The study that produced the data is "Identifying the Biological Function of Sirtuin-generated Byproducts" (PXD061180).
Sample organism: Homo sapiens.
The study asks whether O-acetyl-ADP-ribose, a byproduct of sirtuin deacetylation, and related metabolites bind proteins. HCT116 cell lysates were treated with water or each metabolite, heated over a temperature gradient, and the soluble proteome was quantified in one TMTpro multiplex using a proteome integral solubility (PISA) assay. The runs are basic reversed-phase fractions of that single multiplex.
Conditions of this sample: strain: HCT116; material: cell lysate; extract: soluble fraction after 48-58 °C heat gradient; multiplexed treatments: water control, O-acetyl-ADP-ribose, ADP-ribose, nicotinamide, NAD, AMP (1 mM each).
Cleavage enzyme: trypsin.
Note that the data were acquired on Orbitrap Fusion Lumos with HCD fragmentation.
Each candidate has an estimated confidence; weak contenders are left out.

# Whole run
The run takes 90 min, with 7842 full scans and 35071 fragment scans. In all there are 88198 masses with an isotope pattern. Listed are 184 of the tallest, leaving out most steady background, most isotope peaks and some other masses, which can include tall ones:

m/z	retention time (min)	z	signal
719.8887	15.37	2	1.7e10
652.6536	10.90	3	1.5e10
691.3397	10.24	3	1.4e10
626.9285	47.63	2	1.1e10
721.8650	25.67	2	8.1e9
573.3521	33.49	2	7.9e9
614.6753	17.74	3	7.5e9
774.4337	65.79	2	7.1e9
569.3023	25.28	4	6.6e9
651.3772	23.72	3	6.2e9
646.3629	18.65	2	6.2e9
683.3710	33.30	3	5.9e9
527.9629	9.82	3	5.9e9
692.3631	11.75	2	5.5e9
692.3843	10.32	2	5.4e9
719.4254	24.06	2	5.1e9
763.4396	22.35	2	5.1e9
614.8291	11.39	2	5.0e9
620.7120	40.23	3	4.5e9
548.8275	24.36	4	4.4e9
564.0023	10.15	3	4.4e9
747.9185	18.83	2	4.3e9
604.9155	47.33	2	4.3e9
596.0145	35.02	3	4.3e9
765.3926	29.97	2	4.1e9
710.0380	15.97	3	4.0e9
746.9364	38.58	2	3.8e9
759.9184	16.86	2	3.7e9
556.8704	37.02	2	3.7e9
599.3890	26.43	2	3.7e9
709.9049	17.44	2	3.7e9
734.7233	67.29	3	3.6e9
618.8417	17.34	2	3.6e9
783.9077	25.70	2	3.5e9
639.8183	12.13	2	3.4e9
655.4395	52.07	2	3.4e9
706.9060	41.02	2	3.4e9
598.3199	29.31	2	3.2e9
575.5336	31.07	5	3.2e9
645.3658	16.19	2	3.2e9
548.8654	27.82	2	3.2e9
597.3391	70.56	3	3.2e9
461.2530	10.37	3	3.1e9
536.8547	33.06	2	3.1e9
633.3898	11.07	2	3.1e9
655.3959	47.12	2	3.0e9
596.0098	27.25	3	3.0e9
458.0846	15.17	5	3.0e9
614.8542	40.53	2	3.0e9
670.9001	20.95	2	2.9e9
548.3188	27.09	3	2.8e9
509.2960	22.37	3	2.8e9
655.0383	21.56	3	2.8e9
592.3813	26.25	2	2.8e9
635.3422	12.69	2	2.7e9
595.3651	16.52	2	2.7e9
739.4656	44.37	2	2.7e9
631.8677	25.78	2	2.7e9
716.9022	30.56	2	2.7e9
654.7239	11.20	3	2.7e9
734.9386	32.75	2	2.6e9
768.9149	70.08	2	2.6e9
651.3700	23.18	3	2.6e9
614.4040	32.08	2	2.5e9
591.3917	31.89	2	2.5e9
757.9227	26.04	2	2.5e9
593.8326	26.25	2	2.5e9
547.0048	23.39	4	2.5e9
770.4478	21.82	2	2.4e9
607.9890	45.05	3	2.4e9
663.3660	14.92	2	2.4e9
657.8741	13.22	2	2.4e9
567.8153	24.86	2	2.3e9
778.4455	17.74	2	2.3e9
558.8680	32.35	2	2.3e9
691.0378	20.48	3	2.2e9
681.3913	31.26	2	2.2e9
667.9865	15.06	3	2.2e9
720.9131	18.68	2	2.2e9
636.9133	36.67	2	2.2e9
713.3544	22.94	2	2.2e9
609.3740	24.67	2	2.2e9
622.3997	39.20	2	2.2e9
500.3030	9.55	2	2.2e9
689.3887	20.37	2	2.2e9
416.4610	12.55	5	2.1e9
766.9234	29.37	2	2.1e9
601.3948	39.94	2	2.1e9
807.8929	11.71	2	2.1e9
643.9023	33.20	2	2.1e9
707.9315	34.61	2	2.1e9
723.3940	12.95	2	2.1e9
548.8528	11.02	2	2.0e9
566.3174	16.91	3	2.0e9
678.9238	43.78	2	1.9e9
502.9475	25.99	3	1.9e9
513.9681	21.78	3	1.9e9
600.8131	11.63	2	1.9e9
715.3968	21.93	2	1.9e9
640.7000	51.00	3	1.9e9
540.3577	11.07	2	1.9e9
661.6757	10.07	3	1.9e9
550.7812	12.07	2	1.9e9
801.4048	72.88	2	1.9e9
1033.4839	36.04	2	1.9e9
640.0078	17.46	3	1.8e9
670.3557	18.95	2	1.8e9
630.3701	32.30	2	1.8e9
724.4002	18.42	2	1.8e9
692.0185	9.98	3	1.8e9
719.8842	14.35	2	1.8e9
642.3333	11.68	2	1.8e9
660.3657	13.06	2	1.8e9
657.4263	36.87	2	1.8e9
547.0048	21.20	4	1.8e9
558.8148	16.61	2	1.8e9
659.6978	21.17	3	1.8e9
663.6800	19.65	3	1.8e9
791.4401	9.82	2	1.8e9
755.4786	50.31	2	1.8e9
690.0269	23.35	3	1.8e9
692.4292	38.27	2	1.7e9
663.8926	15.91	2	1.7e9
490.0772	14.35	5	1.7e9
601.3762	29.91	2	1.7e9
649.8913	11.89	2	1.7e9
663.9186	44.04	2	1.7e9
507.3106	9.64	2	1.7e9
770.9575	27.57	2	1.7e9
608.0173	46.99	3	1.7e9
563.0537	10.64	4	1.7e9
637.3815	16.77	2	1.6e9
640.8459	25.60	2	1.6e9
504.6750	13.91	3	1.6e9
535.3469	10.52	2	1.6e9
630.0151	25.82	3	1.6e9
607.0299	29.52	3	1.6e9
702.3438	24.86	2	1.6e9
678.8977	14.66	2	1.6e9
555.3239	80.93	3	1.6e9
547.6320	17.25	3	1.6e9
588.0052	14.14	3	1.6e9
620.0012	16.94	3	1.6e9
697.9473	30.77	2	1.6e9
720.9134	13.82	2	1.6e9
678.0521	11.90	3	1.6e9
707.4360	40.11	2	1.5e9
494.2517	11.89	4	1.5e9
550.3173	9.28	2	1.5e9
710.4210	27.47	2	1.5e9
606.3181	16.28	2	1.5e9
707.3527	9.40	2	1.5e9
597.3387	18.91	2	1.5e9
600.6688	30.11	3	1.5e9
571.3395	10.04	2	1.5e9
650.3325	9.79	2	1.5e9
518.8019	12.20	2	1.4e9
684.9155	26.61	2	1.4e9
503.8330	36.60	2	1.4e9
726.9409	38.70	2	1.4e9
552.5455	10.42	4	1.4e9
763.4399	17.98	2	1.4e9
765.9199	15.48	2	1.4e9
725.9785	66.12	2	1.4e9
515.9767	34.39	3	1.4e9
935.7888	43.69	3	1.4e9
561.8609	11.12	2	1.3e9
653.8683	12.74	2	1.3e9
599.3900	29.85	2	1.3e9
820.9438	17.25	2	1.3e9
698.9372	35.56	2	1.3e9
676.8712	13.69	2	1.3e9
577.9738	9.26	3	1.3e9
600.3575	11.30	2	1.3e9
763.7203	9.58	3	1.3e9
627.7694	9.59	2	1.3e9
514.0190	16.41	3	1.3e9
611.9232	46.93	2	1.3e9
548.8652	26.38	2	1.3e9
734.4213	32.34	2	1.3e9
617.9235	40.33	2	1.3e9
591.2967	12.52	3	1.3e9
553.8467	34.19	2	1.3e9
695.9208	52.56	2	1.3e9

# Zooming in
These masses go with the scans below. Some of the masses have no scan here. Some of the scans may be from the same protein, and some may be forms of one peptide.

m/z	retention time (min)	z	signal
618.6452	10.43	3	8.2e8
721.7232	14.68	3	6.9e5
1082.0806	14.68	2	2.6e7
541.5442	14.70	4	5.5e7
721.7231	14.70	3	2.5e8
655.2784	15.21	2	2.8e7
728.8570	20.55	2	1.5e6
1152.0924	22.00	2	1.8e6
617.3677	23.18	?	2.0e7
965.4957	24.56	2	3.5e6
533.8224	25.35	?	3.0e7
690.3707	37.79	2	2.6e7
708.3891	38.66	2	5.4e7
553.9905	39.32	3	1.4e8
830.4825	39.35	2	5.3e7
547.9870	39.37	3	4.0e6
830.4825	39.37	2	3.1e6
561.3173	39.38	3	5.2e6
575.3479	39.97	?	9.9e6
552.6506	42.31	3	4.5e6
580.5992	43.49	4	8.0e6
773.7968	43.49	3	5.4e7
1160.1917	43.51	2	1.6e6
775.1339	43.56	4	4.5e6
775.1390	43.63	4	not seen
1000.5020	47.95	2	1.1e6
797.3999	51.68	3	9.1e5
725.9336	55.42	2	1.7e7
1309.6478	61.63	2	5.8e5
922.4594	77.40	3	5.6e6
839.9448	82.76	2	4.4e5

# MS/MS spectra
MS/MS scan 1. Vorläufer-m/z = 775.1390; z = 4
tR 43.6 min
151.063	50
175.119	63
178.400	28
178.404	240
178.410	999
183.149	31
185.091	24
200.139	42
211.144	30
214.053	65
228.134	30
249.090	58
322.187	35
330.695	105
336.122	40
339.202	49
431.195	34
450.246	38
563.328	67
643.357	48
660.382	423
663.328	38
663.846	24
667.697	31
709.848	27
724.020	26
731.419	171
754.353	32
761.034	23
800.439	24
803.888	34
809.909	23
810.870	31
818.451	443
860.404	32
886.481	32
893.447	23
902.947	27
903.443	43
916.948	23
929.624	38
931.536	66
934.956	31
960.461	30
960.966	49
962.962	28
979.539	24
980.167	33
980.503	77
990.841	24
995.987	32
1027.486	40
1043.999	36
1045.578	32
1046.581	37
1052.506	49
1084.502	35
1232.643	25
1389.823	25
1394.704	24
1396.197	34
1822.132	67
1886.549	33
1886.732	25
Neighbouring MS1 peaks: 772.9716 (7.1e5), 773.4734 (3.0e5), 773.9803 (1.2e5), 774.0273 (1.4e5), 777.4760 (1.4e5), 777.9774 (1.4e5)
Assignments: 175.119 [y1], 322.187 [y2], 450.246 [y3], 563.328 [y4], 660.382 [y5], 330.695 [y5++], 731.419 [y6], 818.451 [y7], 931.536 [y8], 1045.578 [y9], 643.357 [y5-NH3], 800.439 [y7-H2O], 339.202 [int. PLQ], 1046.581 [y9 M+1]
Best match: (tmtpro)-TM(ox)SIVSYNHLGNNDGENLSAPLQFR (prob. 90%)
Source protein: Inositol-3-phosphate synthase 1 (ISYNA1, Q9NPH2)

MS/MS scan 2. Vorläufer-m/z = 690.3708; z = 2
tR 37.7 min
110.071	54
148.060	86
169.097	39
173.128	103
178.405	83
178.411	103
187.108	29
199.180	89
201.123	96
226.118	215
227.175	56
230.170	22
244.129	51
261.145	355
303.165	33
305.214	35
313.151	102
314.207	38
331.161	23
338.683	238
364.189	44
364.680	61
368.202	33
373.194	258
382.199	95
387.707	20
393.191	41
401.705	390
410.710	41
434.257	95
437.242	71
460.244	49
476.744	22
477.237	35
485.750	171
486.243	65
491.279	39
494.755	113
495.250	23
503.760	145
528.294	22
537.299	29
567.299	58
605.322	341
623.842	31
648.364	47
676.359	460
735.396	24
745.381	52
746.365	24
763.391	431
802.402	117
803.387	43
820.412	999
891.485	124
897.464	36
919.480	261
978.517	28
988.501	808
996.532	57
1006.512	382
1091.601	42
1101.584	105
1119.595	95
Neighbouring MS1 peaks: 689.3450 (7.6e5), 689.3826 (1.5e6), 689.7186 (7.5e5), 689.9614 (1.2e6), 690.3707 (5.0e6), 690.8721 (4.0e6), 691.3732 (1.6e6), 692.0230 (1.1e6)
Assignments: 148.060 [y1], 261.145 [y2], 434.257 [b1], 491.279 [b2], 605.322 [b3], 676.359 [b4], 763.391 [b5], 820.412 [b6], 919.480 [b7], 1006.512 [b8], 1119.595 [b9], 745.381 [b5-H2O], 746.365 [b5-NH3], 802.402 [b6-H2O], 803.387 [b6-NH3], 988.501 [b8-H2O], 1101.584 [b9-H2O], 648.364 [a4], 735.396 [a5], 891.485 [a7], 978.517 [a8], 1091.601 [a9], 169.097 [int. VS-H2O], 173.128 [int. SL-CO], 187.108 [int. VS], 199.180 [int. LL-CO], 201.123 [int. SL], 226.118 [int. SGV-H2O], 227.175 [int. LL], 244.129 [int. SGV], 314.207 [int. SLL], 331.161 [int. SGVS], 305.214 [cleaved tag]
Best match: (tmtpro)-EGNASGVSLLE (prob. 99%)
Source protein: Elongation factor 1-alpha 2 (EEF1A2, Q05639)

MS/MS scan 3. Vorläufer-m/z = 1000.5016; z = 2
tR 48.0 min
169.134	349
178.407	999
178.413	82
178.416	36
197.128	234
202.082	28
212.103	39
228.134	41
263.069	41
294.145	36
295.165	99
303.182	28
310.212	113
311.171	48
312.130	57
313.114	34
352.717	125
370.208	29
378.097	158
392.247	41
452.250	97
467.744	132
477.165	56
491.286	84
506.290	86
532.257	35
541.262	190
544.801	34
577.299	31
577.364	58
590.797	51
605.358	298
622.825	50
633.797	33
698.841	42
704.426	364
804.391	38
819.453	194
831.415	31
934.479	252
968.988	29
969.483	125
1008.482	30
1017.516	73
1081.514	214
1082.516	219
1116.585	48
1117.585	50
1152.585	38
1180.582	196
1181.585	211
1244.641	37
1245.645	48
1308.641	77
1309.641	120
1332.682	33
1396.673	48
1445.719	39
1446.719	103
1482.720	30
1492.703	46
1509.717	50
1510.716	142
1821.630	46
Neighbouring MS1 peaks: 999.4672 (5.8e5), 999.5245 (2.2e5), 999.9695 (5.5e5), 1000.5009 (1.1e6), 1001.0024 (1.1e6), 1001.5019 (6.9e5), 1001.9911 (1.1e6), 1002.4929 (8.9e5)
Assignments: 295.165 [y2], 491.286 [y4], 392.247 [b1], 506.290 [b2], 605.358 [b3], 704.426 [b4], 819.453 [b5], 934.479 [b6], 1081.514 [b7], 1180.582 [b8], 1308.641 [b9], 1509.717 [b11], 1017.516 [b7-CH4SO], 1116.585 [b8-CH4SO], 1244.641 [b9-CH4SO], 1445.719 [b11-CH4SO], 1492.703 [b11-NH3], 577.364 [a3], 1152.585 [a8], 310.212 [int. PVL], 311.171 [int. NPV], 378.097 [int. DDM(ox)], 477.165 [int. VDDM(ox)], 1082.516 [b7 M+1], 1117.585 [b8-CH4SO M+1], 1181.585 [b8 M+1], 1245.645 [b9-CH4SO M+1], 1309.641 [b9 M+1]
Best match: (tmtpro)-SNVVDDM(ox)VQSNPVLY (prob. 99%)
Source protein: Inositol-3-phosphate synthase 1 (ISYNA1, Q9NPH2)

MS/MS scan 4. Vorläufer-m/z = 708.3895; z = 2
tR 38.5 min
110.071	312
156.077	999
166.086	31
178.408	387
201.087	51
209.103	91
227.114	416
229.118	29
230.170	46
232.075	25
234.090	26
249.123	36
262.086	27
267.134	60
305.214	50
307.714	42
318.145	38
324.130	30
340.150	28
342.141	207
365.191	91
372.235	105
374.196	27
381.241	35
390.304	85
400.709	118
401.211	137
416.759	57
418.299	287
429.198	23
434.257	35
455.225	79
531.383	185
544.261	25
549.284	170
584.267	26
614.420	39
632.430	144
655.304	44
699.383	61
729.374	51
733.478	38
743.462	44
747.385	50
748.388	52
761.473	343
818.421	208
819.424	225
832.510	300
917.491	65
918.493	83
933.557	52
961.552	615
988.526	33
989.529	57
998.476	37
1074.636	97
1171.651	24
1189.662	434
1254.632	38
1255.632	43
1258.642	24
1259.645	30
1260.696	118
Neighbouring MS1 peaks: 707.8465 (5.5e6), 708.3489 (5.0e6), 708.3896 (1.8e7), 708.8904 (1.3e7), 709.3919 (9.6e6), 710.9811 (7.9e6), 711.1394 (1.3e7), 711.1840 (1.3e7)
Assignments: 156.077 [y1], 227.114 [y2], 342.141 [y3], 455.225 [y4], 584.267 [y5], 655.304 [y6], 998.476 [y9], 418.299 [b1], 531.383 [b2], 632.430 [b3], 761.473 [b4], 832.510 [b5], 961.552 [b6], 1074.636 [b7], 1189.662 [b8], 1260.696 [b9], 209.103 [y2-H2O], 324.130 [y3-H2O], 614.420 [b3-H2O], 743.462 [b4-H2O], 1171.651 [b8-H2O], 390.304 [a1], 733.478 [a4], 933.557 [a6], 699.383 [p-H2O++], 201.087 [int. EA], 229.118 [int. ID], 429.198 [int. AEID], 110.071 [imm H], 305.214 [cleaved tag]
Best match: (tmtpro)-ILTEAEIDAH (prob. 99%)
Source protein: Proteasome subunit alpha type-6 (PSMA6, P60900)

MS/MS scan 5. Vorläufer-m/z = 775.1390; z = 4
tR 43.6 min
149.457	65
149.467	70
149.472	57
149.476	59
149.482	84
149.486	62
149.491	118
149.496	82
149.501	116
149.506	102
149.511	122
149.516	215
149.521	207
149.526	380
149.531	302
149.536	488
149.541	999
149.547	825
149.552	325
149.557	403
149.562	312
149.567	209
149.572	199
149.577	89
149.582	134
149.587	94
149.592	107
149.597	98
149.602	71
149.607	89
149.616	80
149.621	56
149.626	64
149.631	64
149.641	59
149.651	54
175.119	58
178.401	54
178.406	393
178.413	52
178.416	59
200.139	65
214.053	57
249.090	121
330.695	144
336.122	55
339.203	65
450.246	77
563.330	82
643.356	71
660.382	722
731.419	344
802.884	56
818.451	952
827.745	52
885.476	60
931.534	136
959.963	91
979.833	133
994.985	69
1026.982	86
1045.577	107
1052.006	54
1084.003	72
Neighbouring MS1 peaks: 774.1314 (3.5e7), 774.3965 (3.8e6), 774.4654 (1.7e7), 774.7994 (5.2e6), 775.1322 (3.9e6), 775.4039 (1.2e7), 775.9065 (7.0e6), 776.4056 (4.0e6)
Same precursor as scan 1 and at about the same time. Shared peaks include scan 1's y3, y4, y5, y5++, y6, y7, y8 and y9.
Assignments: 175.119 [y1], 450.246 [y3], 563.330 [y4], 660.382 [y5], 330.695 [y5++], 731.419 [y6], 818.451 [y7], 931.534 [y8], 1045.577 [y9], 1026.982 [b16++], 1084.003 [b17++], 643.356 [y5-NH3], 339.203 [int. PLQ]
Best match: (tmtpro)-TM(ox)SIVSYNHLGNNDGENLSAPLQFR (prob. 90%)
Source protein: Inositol-3-phosphate synthase 1 (ISYNA1, Q9NPH2)

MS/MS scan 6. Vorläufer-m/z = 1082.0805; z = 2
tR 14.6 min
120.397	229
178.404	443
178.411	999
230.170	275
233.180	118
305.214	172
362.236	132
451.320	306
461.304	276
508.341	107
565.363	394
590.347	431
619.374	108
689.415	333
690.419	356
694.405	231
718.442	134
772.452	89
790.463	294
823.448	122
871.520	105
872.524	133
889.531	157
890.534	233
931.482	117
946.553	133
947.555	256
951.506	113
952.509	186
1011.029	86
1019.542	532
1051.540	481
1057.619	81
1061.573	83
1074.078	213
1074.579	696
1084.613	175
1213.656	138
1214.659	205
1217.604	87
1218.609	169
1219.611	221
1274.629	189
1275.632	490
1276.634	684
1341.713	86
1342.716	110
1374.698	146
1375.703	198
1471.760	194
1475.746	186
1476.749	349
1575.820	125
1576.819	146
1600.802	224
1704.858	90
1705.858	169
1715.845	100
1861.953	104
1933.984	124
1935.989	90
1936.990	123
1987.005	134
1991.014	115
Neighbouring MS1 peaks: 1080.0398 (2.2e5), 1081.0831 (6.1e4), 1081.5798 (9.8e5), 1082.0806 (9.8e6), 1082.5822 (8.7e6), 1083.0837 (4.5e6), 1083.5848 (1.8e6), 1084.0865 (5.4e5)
Assignments: 451.320 [y1], 508.341 [y2], 565.363 [y3], 694.405 [y4], 823.448 [y5], 951.506 [y6], 1217.604 [y8], 1274.629 [y9], 362.236 [b1], 461.304 [b2], 590.347 [b3], 689.415 [b4], 790.463 [b5], 889.531 [b6], 946.553 [b7], 772.452 [b5-H2O], 871.520 [b6-H2O], 305.214 [cleaved tag]
Best match: (tmtpro)-GVEVTVGHEQEEGGK(tmtpro) (prob. 99%)
Source protein: Glutamine amidotransferase-like class 1 domain-containing protein 3, mitochondrial (GATD3, P0DPI2)

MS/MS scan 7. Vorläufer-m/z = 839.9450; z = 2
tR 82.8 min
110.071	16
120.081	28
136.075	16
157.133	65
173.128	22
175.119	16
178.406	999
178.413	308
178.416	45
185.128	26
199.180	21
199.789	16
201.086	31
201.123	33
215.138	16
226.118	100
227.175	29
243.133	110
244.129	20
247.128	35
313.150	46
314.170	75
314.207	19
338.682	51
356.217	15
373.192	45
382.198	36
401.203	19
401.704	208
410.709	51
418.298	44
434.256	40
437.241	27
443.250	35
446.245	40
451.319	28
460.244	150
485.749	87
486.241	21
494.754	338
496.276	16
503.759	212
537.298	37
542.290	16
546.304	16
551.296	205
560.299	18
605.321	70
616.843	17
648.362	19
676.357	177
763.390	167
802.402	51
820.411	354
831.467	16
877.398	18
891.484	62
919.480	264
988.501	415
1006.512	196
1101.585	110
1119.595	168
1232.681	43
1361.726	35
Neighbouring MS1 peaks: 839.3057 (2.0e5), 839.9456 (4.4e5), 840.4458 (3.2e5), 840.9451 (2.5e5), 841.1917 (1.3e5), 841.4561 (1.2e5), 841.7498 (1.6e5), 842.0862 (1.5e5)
Relative to scan 2, the neutral mass is about 299.15 Da heavier. Recurring here: that scan's b1, b3, b4, b5, b6, b7, b8 and b9.
Assignments: 247.128 [y2], 434.256 [b1], 605.321 [b3], 676.357 [b4], 763.390 [b5], 820.411 [b6], 919.480 [b7], 1006.512 [b8], 1119.595 [b9], 1232.681 [b10], 1361.726 [b11], 802.402 [b6-H2O], 988.501 [b8-H2O], 1101.585 [b9-H2O], 648.362 [a4], 891.484 [a7], 226.118 [int. SGV-H2O], 244.129 [int. SGV], 314.170 [int. LEA], 314.207 [int. SLL], 356.217 [int. LLE], 443.250 [int. SLLE]
Best match: (tmtpro)-EGNASGVSLLEALD (prob. 99%)
Source protein: Elongation factor 1-alpha 2 (EEF1A2, Q05639)

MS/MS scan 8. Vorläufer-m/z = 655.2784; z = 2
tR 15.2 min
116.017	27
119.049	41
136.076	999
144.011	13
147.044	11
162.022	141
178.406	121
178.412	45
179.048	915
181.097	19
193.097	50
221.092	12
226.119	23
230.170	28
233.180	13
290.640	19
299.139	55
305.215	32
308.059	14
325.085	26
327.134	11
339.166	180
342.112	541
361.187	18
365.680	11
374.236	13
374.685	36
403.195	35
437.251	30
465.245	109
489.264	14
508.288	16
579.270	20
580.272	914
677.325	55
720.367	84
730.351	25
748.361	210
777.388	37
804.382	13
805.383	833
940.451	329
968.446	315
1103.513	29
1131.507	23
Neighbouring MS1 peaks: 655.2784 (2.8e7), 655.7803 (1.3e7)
Assignments: 179.048 [y1], 342.112 [y2], 465.245 [b1], 580.272 [b2], 677.325 [b3], 748.361 [b4], 805.383 [b5], 968.446 [b6], 1131.507 [b7], 730.351 [b4-H2O], 437.251 [a1], 720.367 [a4], 777.388 [a5], 940.451 [a6], 1103.513 [a7], 193.097 [int. GY-CO], 221.092 [int. GY], 226.119 [int. PAG], 299.139 [int. YY-CO], 327.134 [int. YY], 136.076 [imm Y], 305.215 [cleaved tag]
Best match: (tmtpro)-C(cam)DPAGYYC(cam) (prob. 99%)
Source protein: Proteasome subunit alpha type-6 (PSMA6, P60900)

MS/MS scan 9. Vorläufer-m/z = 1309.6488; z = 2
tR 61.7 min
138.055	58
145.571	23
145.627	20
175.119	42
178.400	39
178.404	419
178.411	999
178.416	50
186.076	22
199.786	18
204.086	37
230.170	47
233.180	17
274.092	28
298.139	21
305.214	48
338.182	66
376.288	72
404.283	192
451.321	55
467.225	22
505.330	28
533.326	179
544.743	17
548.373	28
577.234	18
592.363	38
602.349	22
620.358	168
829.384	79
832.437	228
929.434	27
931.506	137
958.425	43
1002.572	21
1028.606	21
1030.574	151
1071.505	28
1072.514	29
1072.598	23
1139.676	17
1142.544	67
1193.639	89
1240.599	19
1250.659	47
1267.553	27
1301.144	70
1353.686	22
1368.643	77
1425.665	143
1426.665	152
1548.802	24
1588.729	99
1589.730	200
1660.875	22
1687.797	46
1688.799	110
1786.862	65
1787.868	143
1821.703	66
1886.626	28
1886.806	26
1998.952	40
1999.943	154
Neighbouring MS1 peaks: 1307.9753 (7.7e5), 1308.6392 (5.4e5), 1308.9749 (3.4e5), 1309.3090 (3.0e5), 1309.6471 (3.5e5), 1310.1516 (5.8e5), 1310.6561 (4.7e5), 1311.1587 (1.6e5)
Assignments: 175.119 [y1], 338.182 [y2], 467.225 [y3], 829.384 [y6], 958.425 [y7], 1071.505 [y8], 1142.544 [y9], 1368.643 [y11], 1425.665 [y12], 1588.729 [y13], 1687.797 [y14], 1786.862 [y15], 1998.952 [y17], 404.283 [b1], 533.326 [b2], 620.358 [b3], 832.437 [b5], 931.506 [b6], 1030.574 [b7], 1193.639 [b8], 1250.659 [b9], 1660.875 [b13], 602.349 [b3-H2O], 376.288 [a1], 505.330 [a2], 592.363 [a3], 1301.144 [p-NH3++], 298.139 [int. PEA], 305.214 [cleaved tag], 1072.514 [y8 M+1], 1426.665 [y12 M+1]
Best match: (tmtpro)-VESPDVVYGPEAIEAQYEYR (prob. 99%)
Source protein: Inositol-3-phosphate synthase 1 (ISYNA1, Q9NPH2)

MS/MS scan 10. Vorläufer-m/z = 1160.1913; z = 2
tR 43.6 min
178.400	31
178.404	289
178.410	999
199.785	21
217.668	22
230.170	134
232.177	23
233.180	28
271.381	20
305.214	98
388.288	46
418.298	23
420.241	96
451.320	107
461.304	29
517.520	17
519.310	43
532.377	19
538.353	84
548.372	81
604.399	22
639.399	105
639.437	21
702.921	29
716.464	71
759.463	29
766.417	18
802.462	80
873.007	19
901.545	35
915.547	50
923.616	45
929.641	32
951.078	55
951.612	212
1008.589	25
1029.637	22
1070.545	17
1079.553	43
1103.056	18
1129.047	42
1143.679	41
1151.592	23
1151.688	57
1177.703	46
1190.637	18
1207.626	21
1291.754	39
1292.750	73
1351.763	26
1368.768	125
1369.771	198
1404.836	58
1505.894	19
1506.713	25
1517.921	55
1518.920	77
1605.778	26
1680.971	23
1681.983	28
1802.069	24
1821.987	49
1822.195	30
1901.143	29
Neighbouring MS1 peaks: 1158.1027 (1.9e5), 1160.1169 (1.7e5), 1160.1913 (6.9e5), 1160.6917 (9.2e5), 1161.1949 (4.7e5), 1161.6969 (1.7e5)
Assignments: 451.320 [y1], 538.353 [y2], 639.399 [y3], 802.462 [y4], 915.547 [y5], 1368.768 [y9], 420.241 [b1], 519.310 [b2], 951.612 [b3], 1177.703 [b5], 1291.754 [b6], 1404.836 [b7], 702.921 [b7++], 1517.921 [b8], 759.463 [b8++], 1680.971 [b9], 923.616 [a3], 305.214 [cleaved tag], 1369.771 [y9 M+1], 1518.920 [b8 M+1], 1681.983 [b9 M+1]
Best match: (tmtpro)-DVK(tmtpro)PENLLYTSK(tmtpro) (prob. 99%)
Source protein: MAP kinase-activated protein kinase 2 (MAPKAPK2, P49137) (or a close relative)

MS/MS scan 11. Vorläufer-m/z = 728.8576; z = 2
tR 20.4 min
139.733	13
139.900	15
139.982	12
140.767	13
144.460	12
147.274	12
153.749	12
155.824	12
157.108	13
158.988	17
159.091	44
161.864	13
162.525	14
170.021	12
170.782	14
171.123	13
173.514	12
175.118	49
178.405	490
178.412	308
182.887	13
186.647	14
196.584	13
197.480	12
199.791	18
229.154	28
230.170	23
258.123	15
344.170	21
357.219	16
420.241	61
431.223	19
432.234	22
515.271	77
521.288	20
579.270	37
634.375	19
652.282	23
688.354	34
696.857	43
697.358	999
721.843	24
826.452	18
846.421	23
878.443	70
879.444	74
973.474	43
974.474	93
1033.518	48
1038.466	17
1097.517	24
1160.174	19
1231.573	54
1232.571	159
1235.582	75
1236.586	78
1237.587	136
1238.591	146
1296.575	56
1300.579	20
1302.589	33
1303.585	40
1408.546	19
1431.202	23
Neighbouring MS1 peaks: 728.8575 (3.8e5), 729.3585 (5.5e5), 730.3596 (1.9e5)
Assignments: 175.118 [y1], 432.234 [y3], 579.270 [y4], 420.241 [b1], 521.288 [b2], 634.375 [b3], 878.443 [b5], 157.108 [y1-H2O], 344.170 [y2-NH3], 515.271 [y4-CH4SO], 973.474 [y8-CH4SO], 696.857 [p-CH4SO++], 159.091 [imm W], 879.444 [b5 M+1]
Best match: (tmtpro)-DTLEDM(ox)AWR (prob. 90%)
Source protein: Ferric-chelate reductase 1 (FRRS1, Q6ZNA5)

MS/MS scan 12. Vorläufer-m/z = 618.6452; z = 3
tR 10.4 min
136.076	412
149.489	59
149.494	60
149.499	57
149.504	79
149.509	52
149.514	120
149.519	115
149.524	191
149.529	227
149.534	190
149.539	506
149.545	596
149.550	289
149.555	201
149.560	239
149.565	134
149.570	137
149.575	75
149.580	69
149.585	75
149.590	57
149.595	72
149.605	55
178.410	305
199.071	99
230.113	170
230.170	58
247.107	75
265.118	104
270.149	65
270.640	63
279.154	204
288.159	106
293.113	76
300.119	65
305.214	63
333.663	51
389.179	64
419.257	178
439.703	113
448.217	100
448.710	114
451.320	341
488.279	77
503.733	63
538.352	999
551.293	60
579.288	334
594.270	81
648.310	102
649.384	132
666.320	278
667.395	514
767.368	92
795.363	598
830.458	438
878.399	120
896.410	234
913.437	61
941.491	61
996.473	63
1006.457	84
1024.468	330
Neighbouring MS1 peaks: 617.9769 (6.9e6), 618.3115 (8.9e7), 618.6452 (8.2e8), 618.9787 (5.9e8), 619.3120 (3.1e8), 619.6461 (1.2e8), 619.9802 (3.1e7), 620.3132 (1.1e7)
Assignments: 451.320 [y1], 538.352 [y2], 667.395 [y3], 830.458 [y4], 419.257 [b1], 579.288 [b2], 666.320 [b3], 795.363 [b4], 896.410 [b5], 1024.468 [b6], 649.384 [y3-H2O], 941.491 [y5-NH3], 648.310 [b3-H2O], 878.399 [b5-H2O], 1006.457 [b6-H2O], 551.293 [a2], 767.368 [a4], 996.473 [a6], 230.113 [int. TQ], 265.118 [int. YE-CO], 293.113 [int. YE], 136.076 [imm Y], 305.214 [cleaved tag]
Best match: (tmtpro)-NC(cam)SETQYESK(tmtpro) (prob. 99%)
Source protein: 14-3-3 protein gamma (YWHAG, P61981)

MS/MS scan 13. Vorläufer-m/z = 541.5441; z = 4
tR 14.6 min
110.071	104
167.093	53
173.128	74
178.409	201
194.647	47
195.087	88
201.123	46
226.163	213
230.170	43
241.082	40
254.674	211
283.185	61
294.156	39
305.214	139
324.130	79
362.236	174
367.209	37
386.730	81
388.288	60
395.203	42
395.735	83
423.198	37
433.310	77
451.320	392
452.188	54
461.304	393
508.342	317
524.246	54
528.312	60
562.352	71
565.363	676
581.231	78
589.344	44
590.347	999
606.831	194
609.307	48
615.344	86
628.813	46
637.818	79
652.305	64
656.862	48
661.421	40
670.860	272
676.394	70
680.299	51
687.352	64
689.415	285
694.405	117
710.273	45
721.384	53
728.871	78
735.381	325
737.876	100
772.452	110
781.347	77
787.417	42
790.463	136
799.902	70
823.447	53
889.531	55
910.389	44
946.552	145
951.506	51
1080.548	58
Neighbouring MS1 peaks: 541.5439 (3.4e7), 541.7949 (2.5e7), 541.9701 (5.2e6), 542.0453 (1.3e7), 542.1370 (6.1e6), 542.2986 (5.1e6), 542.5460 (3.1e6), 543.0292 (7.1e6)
The same neutral mass as scan 6, at another charge and at about the same time. Shared peaks include scan 6's b6, b7, y1, y2, y3, y4, y5 and y6.
Assignments: 451.320 [y1], 226.163 [y1++], 508.342 [y2], 254.674 [y2++], 565.363 [y3], 283.185 [y3++], 694.405 [y4], 823.447 [y5], 951.506 [y6], 1080.548 [y7], 609.307 [y8++], 637.818 [y9++], 687.352 [y10++], 737.876 [y11++], 787.417 [y12++], 362.236 [b1], 461.304 [b2], 590.347 [b3], 689.415 [b4], 790.463 [b5], 889.531 [b6], 946.552 [b7], 606.831 [b9++], 670.860 [b10++], 735.381 [b11++], 799.902 [b12++], 676.394 [y4-H2O], 628.813 [y9-H2O++], 728.871 [y11-H2O++], 772.452 [b5-H2O], 433.310 [a2], 562.352 [a3], 661.421 [a4], 167.093 [int. GH-CO], 173.128 [int. VT-CO], 195.087 [int. GH], 201.123 [int. VT], 294.156 [int. VGH], 324.130 [int. GHE], 395.203 [int. TVGH], 423.198 [int. VGHE], 452.188 [int. GHEQ], 110.071 [imm H], 305.214 [cleaved tag]
Best match: (tmtpro)-GVEVTVGHEQEEGGK(tmtpro) (prob. 99%)
Source protein: Glutamine amidotransferase-like class 1 domain-containing protein 3, mitochondrial (GATD3, P0DPI2)

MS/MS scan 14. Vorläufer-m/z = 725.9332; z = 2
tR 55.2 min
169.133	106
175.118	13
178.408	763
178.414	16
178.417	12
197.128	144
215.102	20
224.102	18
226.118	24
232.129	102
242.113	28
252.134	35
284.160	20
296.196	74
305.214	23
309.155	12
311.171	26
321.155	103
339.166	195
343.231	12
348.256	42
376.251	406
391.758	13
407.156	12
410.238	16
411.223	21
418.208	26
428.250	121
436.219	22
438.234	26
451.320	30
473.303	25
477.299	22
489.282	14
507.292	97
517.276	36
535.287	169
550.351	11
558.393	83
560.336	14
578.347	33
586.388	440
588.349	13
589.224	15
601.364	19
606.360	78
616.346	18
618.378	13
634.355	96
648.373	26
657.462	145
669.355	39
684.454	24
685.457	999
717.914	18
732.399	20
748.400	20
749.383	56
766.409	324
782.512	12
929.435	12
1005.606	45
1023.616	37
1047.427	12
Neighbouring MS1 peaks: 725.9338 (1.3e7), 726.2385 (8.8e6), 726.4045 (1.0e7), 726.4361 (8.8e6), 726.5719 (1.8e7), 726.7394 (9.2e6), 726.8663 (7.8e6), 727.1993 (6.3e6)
Assignments: 232.129 [y2], 428.250 [y4], 669.355 [y7], 766.409 [y8], 376.251 [b1], 473.303 [b2], 586.388 [b3], 685.457 [b4], 782.512 [b5], 1023.616 [b8], 215.102 [y2-NH3], 410.238 [y4-H2O], 411.223 [y4-NH3], 748.400 [y8-H2O], 749.383 [y8-NH3], 1005.606 [b8-H2O], 348.256 [a1], 558.393 [a3], 657.462 [a4], 169.133 [int. VP-CO], 197.128 [int. VP], 224.102 [int. PGS-H2O], 242.113 [int. PGS], 252.134 [int. PPG], 284.160 [int. SPV], 296.196 [int. PVV], 339.166 [int. PPGS], 436.219 [int. PPGSP], 438.234 [int. PGSPV], 535.287 [int. PPGSPV], 305.214 [cleaved tag]
Best match: (tmtpro)-APLVPPGSPVVN (prob. 99%)
Source protein: Inositol-3-phosphate synthase 1 (ISYNA1, Q9NPH2)

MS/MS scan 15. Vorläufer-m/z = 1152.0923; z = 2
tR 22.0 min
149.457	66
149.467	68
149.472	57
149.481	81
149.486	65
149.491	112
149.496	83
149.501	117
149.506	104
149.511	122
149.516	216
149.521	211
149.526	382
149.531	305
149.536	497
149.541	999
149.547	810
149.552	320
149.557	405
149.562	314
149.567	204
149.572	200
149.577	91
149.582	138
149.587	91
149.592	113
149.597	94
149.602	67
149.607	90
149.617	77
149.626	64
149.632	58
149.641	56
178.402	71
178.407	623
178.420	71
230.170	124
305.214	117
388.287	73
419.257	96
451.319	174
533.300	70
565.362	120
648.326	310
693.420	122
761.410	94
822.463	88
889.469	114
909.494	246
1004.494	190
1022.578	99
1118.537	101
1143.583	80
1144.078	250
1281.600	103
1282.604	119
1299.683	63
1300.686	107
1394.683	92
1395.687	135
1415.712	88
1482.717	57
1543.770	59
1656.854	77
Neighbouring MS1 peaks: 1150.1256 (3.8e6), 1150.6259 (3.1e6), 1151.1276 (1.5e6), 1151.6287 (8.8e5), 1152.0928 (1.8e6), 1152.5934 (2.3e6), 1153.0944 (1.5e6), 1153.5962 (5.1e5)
Assignments: 451.319 [y1], 565.362 [y2], 693.420 [y3], 822.463 [y4], 909.494 [y5], 1022.578 [y6], 1299.683 [y8], 419.257 [b1], 533.300 [b2], 648.326 [b3], 761.410 [b4], 889.469 [b5], 1004.494 [b6], 1118.537 [b7], 1281.600 [b8], 1394.683 [b9], 1143.583 [p-NH3++], 305.214 [cleaved tag], 1282.604 [b8 M+1], 1395.687 [b9 M+1]
Best match: (tmtpro)-NNDLQDNYLSEQNK(tmtpro) (prob. 99%)
Source protein: Leucine zipper protein 1 (LUZP1, Q86V48)

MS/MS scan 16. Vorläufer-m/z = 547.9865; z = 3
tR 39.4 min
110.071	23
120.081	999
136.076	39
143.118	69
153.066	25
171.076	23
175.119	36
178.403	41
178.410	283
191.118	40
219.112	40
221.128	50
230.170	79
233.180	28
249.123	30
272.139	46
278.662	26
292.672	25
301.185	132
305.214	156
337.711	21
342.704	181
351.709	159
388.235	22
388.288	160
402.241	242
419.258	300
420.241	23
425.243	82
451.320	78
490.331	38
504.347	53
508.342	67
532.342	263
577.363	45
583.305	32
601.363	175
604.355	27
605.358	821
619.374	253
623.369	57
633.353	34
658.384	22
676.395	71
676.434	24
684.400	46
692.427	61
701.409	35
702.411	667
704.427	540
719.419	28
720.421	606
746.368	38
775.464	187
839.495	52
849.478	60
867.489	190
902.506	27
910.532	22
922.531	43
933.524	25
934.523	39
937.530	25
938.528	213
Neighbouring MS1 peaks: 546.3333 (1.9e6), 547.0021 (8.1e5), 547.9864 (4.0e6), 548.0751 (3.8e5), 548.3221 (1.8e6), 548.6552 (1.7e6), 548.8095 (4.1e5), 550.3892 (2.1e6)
Assignments: 451.320 [y1], 508.342 [y2], 605.358 [y3], 704.427 [y4], 775.464 [y5], 388.235 [y5++], 922.531 [y6], 419.258 [b1], 532.342 [b2], 619.374 [b3], 720.421 [b4], 867.489 [b5], 938.528 [b6], 490.331 [y2-H2O], 601.363 [b3-H2O], 702.411 [b4-H2O], 849.478 [b5-H2O], 504.347 [a2], 692.427 [a4], 839.495 [a5], 910.532 [a6], 191.118 [int. FA-CO], 219.112 [int. FA], 221.128 [int. TF-CO], 249.123 [int. TF], 120.081 [imm F], 305.214 [cleaved tag]
Best match: (tmtpro)-NLSTFAVD(-h2o)GK(tmtpro) (prob. 90%)
Source protein: Glutamine amidotransferase-like class 1 domain-containing protein 3, mitochondrial (GATD3, P0DPI2)

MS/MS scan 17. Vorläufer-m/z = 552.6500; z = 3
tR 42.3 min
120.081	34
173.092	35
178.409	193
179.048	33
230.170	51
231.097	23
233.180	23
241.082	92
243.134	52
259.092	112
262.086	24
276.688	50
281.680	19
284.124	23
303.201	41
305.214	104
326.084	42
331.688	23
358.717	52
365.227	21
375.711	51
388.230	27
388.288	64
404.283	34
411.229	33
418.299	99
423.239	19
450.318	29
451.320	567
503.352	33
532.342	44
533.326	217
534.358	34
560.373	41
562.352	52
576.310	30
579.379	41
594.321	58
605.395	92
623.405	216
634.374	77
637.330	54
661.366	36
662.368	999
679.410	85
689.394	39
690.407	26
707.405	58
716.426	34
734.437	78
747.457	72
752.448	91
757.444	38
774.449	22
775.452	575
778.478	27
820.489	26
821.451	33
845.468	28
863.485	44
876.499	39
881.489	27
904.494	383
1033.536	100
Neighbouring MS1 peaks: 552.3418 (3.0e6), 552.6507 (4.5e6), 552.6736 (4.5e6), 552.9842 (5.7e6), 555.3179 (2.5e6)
Assignments: 451.320 [y1], 276.688 [y2++], 623.405 [y3], 752.448 [y4], 881.489 [y5], 418.299 [b1], 533.326 [b2], 662.368 [b3], 775.452 [b4], 904.494 [b5], 1033.536 [b6], 534.358 [y2-H2O], 605.395 [y3-H2O], 303.201 [y3-H2O++], 734.437 [y4-H2O], 863.485 [y5-H2O], 757.444 [b4-H2O], 634.374 [a3], 747.457 [a4], 876.499 [a5], 173.092 [int. AT], 231.097 [int. EE-CO], 241.082 [int. EE-H2O], 243.134 [int. EL], 259.092 [int. EE], 305.214 [cleaved tag]
Best match: (tmtpro)-LDELEEATK(tmtpro) (prob. 99%)
Source protein: Leucine zipper protein 1 (LUZP1, Q86V48)

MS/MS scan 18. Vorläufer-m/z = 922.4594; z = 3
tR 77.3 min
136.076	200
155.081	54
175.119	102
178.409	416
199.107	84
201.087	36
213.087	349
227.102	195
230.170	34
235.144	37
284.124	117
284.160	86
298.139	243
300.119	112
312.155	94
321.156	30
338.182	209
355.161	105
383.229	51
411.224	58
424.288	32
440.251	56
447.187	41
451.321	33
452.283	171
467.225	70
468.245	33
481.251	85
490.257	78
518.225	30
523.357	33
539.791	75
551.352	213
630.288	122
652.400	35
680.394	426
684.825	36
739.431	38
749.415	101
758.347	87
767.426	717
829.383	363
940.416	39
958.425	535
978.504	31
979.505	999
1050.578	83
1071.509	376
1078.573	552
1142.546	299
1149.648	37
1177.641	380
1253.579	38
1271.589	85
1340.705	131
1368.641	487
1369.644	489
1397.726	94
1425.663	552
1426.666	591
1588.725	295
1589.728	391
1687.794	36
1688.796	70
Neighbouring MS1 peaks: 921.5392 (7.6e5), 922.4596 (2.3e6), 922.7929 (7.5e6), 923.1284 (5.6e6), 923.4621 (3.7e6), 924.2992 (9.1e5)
Compared with scan 9, this peptide measures about 147.07 Da heavier. Shared peaks include scan 9's y6, y7, y8, y9, y11, y12, y13 and y14. Shifted by that mass: that scan's b1 to 551.352 (b2 here), b2 to 680.394 (b3 here), b3 to 767.426 (b4 here), b5 to 979.505 (b6 here), b6 to 1078.573 (b7 here).
Assignments: 175.119 [y1], 338.182 [y2], 467.225 [y3], 630.288 [y4], 758.347 [y5], 829.383 [y6], 958.425 [y7], 1071.509 [y8], 1142.546 [y9], 1271.589 [y10], 1368.641 [y11], 684.825 [y11++], 1425.663 [y12], 1588.725 [y13], 1687.794 [y14], 452.283 [b1], 551.352 [b2], 680.394 [b3], 767.426 [b4], 979.505 [b6], 1078.573 [b7], 1177.641 [b8], 1340.705 [b9], 1397.726 [b10], 321.156 [y2-NH3], 940.416 [y7-H2O], 1253.579 [y10-H2O], 749.415 [b4-H2O], 424.288 [a1], 523.357 [a2], 652.400 [a3], 739.431 [a4], 1050.578 [a7], 1149.648 [a8], 155.081 [int. GP], 199.107 [int. PE-CO], 201.087 [int. EA], 213.087 [int. PD], 227.102 [int. PE], 284.124 [int. GPE], 298.139 [int. PEA], 300.119 [int. SPD], 312.155 [int. PDV], 355.161 [int. GPEA], 411.224 [int. PDVV], 447.187 [int. YGPE], 136.076 [imm Y], 1369.644 [y11 M+1], 1426.666 [y12 M+1], 1589.728 [y13 M+1], 1688.796 [y14 M+1]
Best match: (tmtpro)-FVESPDVVYGPEAIEAQYEYR (prob. 99%)
Source protein: Inositol-3-phosphate synthase 1 (ISYNA1, Q9NPH2)

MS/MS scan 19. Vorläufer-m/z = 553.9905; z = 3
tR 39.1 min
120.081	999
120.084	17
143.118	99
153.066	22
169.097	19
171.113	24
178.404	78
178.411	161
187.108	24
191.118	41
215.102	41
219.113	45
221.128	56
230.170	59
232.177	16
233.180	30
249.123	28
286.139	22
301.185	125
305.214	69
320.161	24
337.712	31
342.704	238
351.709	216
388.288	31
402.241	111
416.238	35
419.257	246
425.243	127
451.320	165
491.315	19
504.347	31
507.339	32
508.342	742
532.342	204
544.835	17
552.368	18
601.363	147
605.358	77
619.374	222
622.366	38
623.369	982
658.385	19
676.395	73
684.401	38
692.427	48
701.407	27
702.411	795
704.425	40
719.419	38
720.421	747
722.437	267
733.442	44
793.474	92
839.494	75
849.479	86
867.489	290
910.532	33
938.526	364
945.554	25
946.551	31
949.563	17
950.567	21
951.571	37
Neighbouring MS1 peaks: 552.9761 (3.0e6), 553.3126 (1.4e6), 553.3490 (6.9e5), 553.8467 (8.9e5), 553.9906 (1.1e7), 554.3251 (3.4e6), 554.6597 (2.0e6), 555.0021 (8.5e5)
Against scan 16, this peptide measures about 18.01 Da heavier. The peaks in common include that scan's b1, b2, b3, b4, b5, b6, y1 and y2. Moved by the same mass: scan 16's y3 to 623.369, y4 to 722.437, y5 to 793.474.
Assignments: 451.320 [y1], 508.342 [y2], 623.369 [y3], 722.437 [y4], 793.474 [y5], 419.257 [b1], 532.342 [b2], 619.374 [b3], 720.421 [b4], 867.489 [b5], 938.526 [b6], 491.315 [y2-NH3], 605.358 [y3-H2O], 704.425 [y4-H2O], 601.363 [b3-H2O], 702.411 [b4-H2O], 849.479 [b5-H2O], 504.347 [a2], 692.427 [a4], 839.494 [a5], 910.532 [a6], 143.118 [int. AV-CO], 171.113 [int. AV], 187.108 [int. VD-CO], 191.118 [int. FA-CO], 215.102 [int. VD], 219.113 [int. FA], 221.128 [int. TF-CO], 249.123 [int. TF], 286.139 [int. AVD], 320.161 [int. TFA], 120.081 [imm F], 305.214 [cleaved tag]
Best match: (tmtpro)-NLSTFAVDGK(tmtpro) (prob. 99%)
Source protein: Glutamine amidotransferase-like class 1 domain-containing protein 3, mitochondrial (GATD3, P0DPI2)

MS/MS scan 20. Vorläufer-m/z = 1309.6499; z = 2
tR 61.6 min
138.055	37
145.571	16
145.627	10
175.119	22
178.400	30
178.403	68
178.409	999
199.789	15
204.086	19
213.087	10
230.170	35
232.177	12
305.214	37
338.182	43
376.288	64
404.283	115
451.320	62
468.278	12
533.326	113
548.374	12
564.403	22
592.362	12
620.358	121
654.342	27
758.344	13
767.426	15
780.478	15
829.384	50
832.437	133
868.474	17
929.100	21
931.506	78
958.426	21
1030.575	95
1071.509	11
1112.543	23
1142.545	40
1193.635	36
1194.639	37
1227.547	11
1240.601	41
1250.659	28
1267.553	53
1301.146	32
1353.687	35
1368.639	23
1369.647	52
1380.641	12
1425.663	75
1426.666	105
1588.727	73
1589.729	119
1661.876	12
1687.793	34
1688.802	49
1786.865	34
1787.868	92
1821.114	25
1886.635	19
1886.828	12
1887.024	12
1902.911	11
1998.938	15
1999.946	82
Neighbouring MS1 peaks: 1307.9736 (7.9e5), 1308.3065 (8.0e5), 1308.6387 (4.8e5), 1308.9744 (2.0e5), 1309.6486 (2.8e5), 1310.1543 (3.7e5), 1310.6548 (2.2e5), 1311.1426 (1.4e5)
The same precursor as scan 9 and at about the same time. Shared peaks include that scan's y8, y9, y11, y12, y13, y14, y15 and y17.
Assignments: 175.119 [y1], 338.182 [y2], 758.344 [y5], 829.384 [y6], 958.426 [y7], 1071.509 [y8], 1142.545 [y9], 1368.639 [y11], 1425.663 [y12], 1588.727 [y13], 1687.793 [y14], 1786.865 [y15], 1998.938 [y17], 404.283 [b1], 533.326 [b2], 620.358 [b3], 832.437 [b5], 931.506 [b6], 1030.575 [b7], 1193.635 [b8], 1250.659 [b9], 376.288 [a1], 592.362 [a3], 1301.146 [p-NH3++], 305.214 [cleaved tag], 1194.639 [b8 M+1], 1426.666 [y12 M+1], 1589.729 [y13 M+1], 1688.802 [y14 M+1]
Best match: (tmtpro)-VESPDVVYGPEAIEAQYEYR (prob. 99%)
Source protein: Inositol-3-phosphate synthase 1 (ISYNA1, Q9NPH2)

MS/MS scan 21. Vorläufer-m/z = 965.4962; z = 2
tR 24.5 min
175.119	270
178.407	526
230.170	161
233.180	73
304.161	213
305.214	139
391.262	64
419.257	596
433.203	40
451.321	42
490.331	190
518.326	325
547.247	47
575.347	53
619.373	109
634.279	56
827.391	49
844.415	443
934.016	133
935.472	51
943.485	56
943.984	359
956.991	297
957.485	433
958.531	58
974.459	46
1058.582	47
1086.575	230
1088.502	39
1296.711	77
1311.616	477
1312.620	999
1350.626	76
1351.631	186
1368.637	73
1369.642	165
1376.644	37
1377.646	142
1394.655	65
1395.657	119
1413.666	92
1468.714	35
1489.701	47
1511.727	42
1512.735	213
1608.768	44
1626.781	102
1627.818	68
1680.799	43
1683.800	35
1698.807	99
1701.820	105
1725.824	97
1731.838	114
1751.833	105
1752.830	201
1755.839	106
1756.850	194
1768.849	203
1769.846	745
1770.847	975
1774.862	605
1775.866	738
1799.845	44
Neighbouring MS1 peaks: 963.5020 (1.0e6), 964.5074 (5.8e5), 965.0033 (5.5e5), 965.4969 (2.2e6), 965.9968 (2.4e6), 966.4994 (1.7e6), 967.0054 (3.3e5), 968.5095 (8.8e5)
Assignments: 175.119 [y1], 304.161 [y2], 433.203 [y3], 547.247 [y4], 634.279 [y5], 844.415 [y7], 1311.616 [y11], 1511.727 [y13], 419.257 [b1], 518.326 [b2], 619.373 [b3], 1086.575 [b7], 1296.711 [b9], 827.391 [y7-NH3], 1394.655 [y12-H2O], 391.262 [a1], 490.331 [a2], 1058.582 [a7], 305.214 [cleaved tag]
Best match: (tmtpro)-NVTELNE(-h2o)PLSNEER (prob. 50%); alternatively (tmtpro)-NVTE(-h2o)LNEPLSNEER (prob. 40%); alternatively anything else (prob. 10%)
Localization is not certain.
Source protein: 14-3-3 protein gamma (YWHAG, P61981)

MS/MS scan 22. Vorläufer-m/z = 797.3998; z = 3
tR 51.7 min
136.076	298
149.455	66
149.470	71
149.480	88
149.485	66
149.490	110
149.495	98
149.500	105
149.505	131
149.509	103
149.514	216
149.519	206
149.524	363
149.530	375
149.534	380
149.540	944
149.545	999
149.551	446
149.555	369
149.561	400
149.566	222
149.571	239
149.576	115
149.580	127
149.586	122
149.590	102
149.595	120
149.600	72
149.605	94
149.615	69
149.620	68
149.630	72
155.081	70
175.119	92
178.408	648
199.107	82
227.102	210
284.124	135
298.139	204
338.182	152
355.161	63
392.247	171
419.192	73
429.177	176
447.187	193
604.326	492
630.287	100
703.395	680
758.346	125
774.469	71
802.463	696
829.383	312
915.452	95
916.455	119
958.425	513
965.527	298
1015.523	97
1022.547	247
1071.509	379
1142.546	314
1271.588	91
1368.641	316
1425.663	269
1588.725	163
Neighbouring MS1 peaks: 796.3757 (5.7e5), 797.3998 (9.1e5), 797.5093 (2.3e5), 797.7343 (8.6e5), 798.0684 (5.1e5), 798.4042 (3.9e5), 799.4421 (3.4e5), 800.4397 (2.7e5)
Against scan 9, the neutral mass is about 228.11 Da lighter. Recurring here: that scan's y2, y6, y7, y8, y9, y11, y12 and y13. Moved by the same mass: that scan's b3 to 392.247 (b1 here), b5 to 604.326 (b3 here), b6 to 703.395 (b4 here), b7 to 802.463 (b5 here), b8 to 965.527 (b6 here).
Assignments: 175.119 [y1], 338.182 [y2], 630.287 [y4], 758.346 [y5], 829.383 [y6], 958.425 [y7], 1071.509 [y8], 1142.546 [y9], 1271.588 [y10], 1368.641 [y11], 1425.663 [y12], 1588.725 [y13], 392.247 [b1], 604.326 [b3], 703.395 [b4], 802.463 [b5], 965.527 [b6], 1022.547 [b7], 774.469 [a5], 284.124 [int. GPE], 298.139 [int. PEA], 355.161 [int. GPEA], 447.187 [int. YGPE], 136.076 [imm Y]
Best match: (tmtpro)-SPDVVYGPEAIEAQYEYR (prob. 99%)
Source protein: Inositol-3-phosphate synthase 1 (ISYNA1, Q9NPH2)

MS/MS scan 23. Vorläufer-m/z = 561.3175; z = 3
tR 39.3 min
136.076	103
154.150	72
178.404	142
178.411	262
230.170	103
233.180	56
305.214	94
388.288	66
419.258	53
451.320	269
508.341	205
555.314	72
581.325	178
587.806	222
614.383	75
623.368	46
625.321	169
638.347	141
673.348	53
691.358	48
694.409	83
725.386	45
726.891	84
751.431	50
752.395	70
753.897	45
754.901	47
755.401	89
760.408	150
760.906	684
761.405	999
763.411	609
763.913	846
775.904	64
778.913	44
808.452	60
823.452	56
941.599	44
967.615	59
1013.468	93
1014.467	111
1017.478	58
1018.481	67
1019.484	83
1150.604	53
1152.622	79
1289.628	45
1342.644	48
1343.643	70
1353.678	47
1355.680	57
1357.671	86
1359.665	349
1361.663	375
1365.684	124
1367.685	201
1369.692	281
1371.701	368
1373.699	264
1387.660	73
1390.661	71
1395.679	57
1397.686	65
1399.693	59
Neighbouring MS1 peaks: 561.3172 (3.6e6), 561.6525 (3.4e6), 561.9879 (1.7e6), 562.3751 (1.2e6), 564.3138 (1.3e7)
Assignments: 451.320 [y1], 508.341 [y2], 1150.604 [y8], 419.258 [b1], 555.314 [p-H2O+++], 305.214 [cleaved tag]
Best match: (tmtpro)-NLSTFAVDGK(tmtpro) + a sodium ion in place of a proton (+21.982 Da) (site open) (prob. 35%); alternatively anything else (prob. 65%)
Source protein: Glutamine amidotransferase-like class 1 domain-containing protein 3, mitochondrial (GATD3, P0DPI2), if the peptide is right

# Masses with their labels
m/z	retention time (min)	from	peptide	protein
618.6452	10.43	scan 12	(tmtpro)-NC(cam)SETQYESK(tmtpro)	YWHAG
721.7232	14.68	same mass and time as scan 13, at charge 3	(tmtpro)-GVEVTVGHEQEEGGK(tmtpro)	GATD3
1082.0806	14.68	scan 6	(tmtpro)-GVEVTVGHEQEEGGK(tmtpro)	GATD3
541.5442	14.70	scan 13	(tmtpro)-GVEVTVGHEQEEGGK(tmtpro)	GATD3
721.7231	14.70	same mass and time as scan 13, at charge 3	(tmtpro)-GVEVTVGHEQEEGGK(tmtpro)	GATD3
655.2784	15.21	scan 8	(tmtpro)-C(cam)DPAGYYC(cam)	PSMA6
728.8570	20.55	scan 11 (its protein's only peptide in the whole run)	(tmtpro)-DTLEDM(ox)AWR	FRRS1 (rests on one peptide)
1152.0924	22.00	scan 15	(tmtpro)-NNDLQDNYLSEQNK(tmtpro)	LUZP1
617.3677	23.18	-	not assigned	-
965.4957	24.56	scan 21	(tmtpro)-NVTELNE(-h2o)PLSNEER (site uncertain)	YWHAG
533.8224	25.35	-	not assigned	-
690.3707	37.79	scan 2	(tmtpro)-EGNASGVSLLE	EEF1A2
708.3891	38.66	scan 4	(tmtpro)-ILTEAEIDAH	PSMA6
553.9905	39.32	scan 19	(tmtpro)-NLSTFAVDGK(tmtpro)	GATD3
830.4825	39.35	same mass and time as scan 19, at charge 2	(tmtpro)-NLSTFAVDGK(tmtpro)	GATD3
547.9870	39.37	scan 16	(tmtpro)-NLSTFAVD(-h2o)GK(tmtpro)	GATD3
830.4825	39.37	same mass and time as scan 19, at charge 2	(tmtpro)-NLSTFAVDGK(tmtpro)	GATD3
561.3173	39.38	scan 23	(tmtpro)-NLSTFAVDGK(tmtpro) with a sodium ion in place of a proton (+21.982 Da); the site is not settled (only a guess)	GATD3, if the peptide is right
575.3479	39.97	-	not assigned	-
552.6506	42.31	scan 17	(tmtpro)-LDELEEATK(tmtpro)	LUZP1
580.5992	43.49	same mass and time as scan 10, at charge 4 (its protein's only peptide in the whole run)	(tmtpro)-DVK(tmtpro)PENLLYTSK(tmtpro)	MAPKAPK2 (or a close relative) (rests on one peptide)
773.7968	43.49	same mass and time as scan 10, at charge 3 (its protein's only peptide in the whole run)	(tmtpro)-DVK(tmtpro)PENLLYTSK(tmtpro)	MAPKAPK2 (or a close relative) (rests on one peptide)
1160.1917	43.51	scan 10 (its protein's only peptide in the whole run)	(tmtpro)-DVK(tmtpro)PENLLYTSK(tmtpro)	MAPKAPK2 (or a close relative) (rests on one peptide)
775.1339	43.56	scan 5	(tmtpro)-TM(ox)SIVSYNHLGNNDGENLSAPLQFR	ISYNA1
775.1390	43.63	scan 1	(tmtpro)-TM(ox)SIVSYNHLGNNDGENLSAPLQFR	ISYNA1
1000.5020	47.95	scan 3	(tmtpro)-SNVVDDM(ox)VQSNPVLY	ISYNA1
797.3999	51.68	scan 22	(tmtpro)-SPDVVYGPEAIEAQYEYR	ISYNA1
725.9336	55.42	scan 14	(tmtpro)-APLVPPGSPVVN	ISYNA1
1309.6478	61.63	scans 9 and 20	(tmtpro)-VESPDVVYGPEAIEAQYEYR	ISYNA1
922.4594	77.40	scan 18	(tmtpro)-FVESPDVVYGPEAIEAQYEYR	ISYNA1
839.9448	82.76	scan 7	(tmtpro)-EGNASGVSLLEALD	EEF1A2

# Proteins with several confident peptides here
- Scans 1, 3, 5, 9, 14, 18, 20 and 22: 6 peptides of Inositol-3-phosphate synthase 1 (ISYNA1, Q9NPH2). These scans cover residues 8-28, 326-350, 357-371 and 466-477 of its 558 residues.
- Scans 2 and 7: 2 peptides of Elongation factor 1-alpha 2 (EEF1A2, Q05639). These scans cover residues 220-233 of its 463 residues.
- Scans 4 and 8: 2 peptides of Proteasome subunit alpha type-6 (PSMA6, P60900). These scans cover residues 154-161 and 229-238 of its 246 residues.
- Scans 6, 13, 16 and 19: 2 peptides of Glutamine amidotransferase-like class 1 domain-containing protein 3, mitochondrial (GATD3, P0DPI2). These scans cover residues 142-151 and 189-203 of its 268 residues. Scan 23 may belong here too.
- Scans 12 and 21: 2 peptides of 14-3-3 protein gamma (YWHAG, P61981). These scans cover residues 29-42 and 111-120 of its 247 residues.
- Scans 15 and 17: 2 peptides of Leucine zipper protein 1 (LUZP1, Q86V48). These scans cover residues 27-35 and 319-332 of its 1076 residues.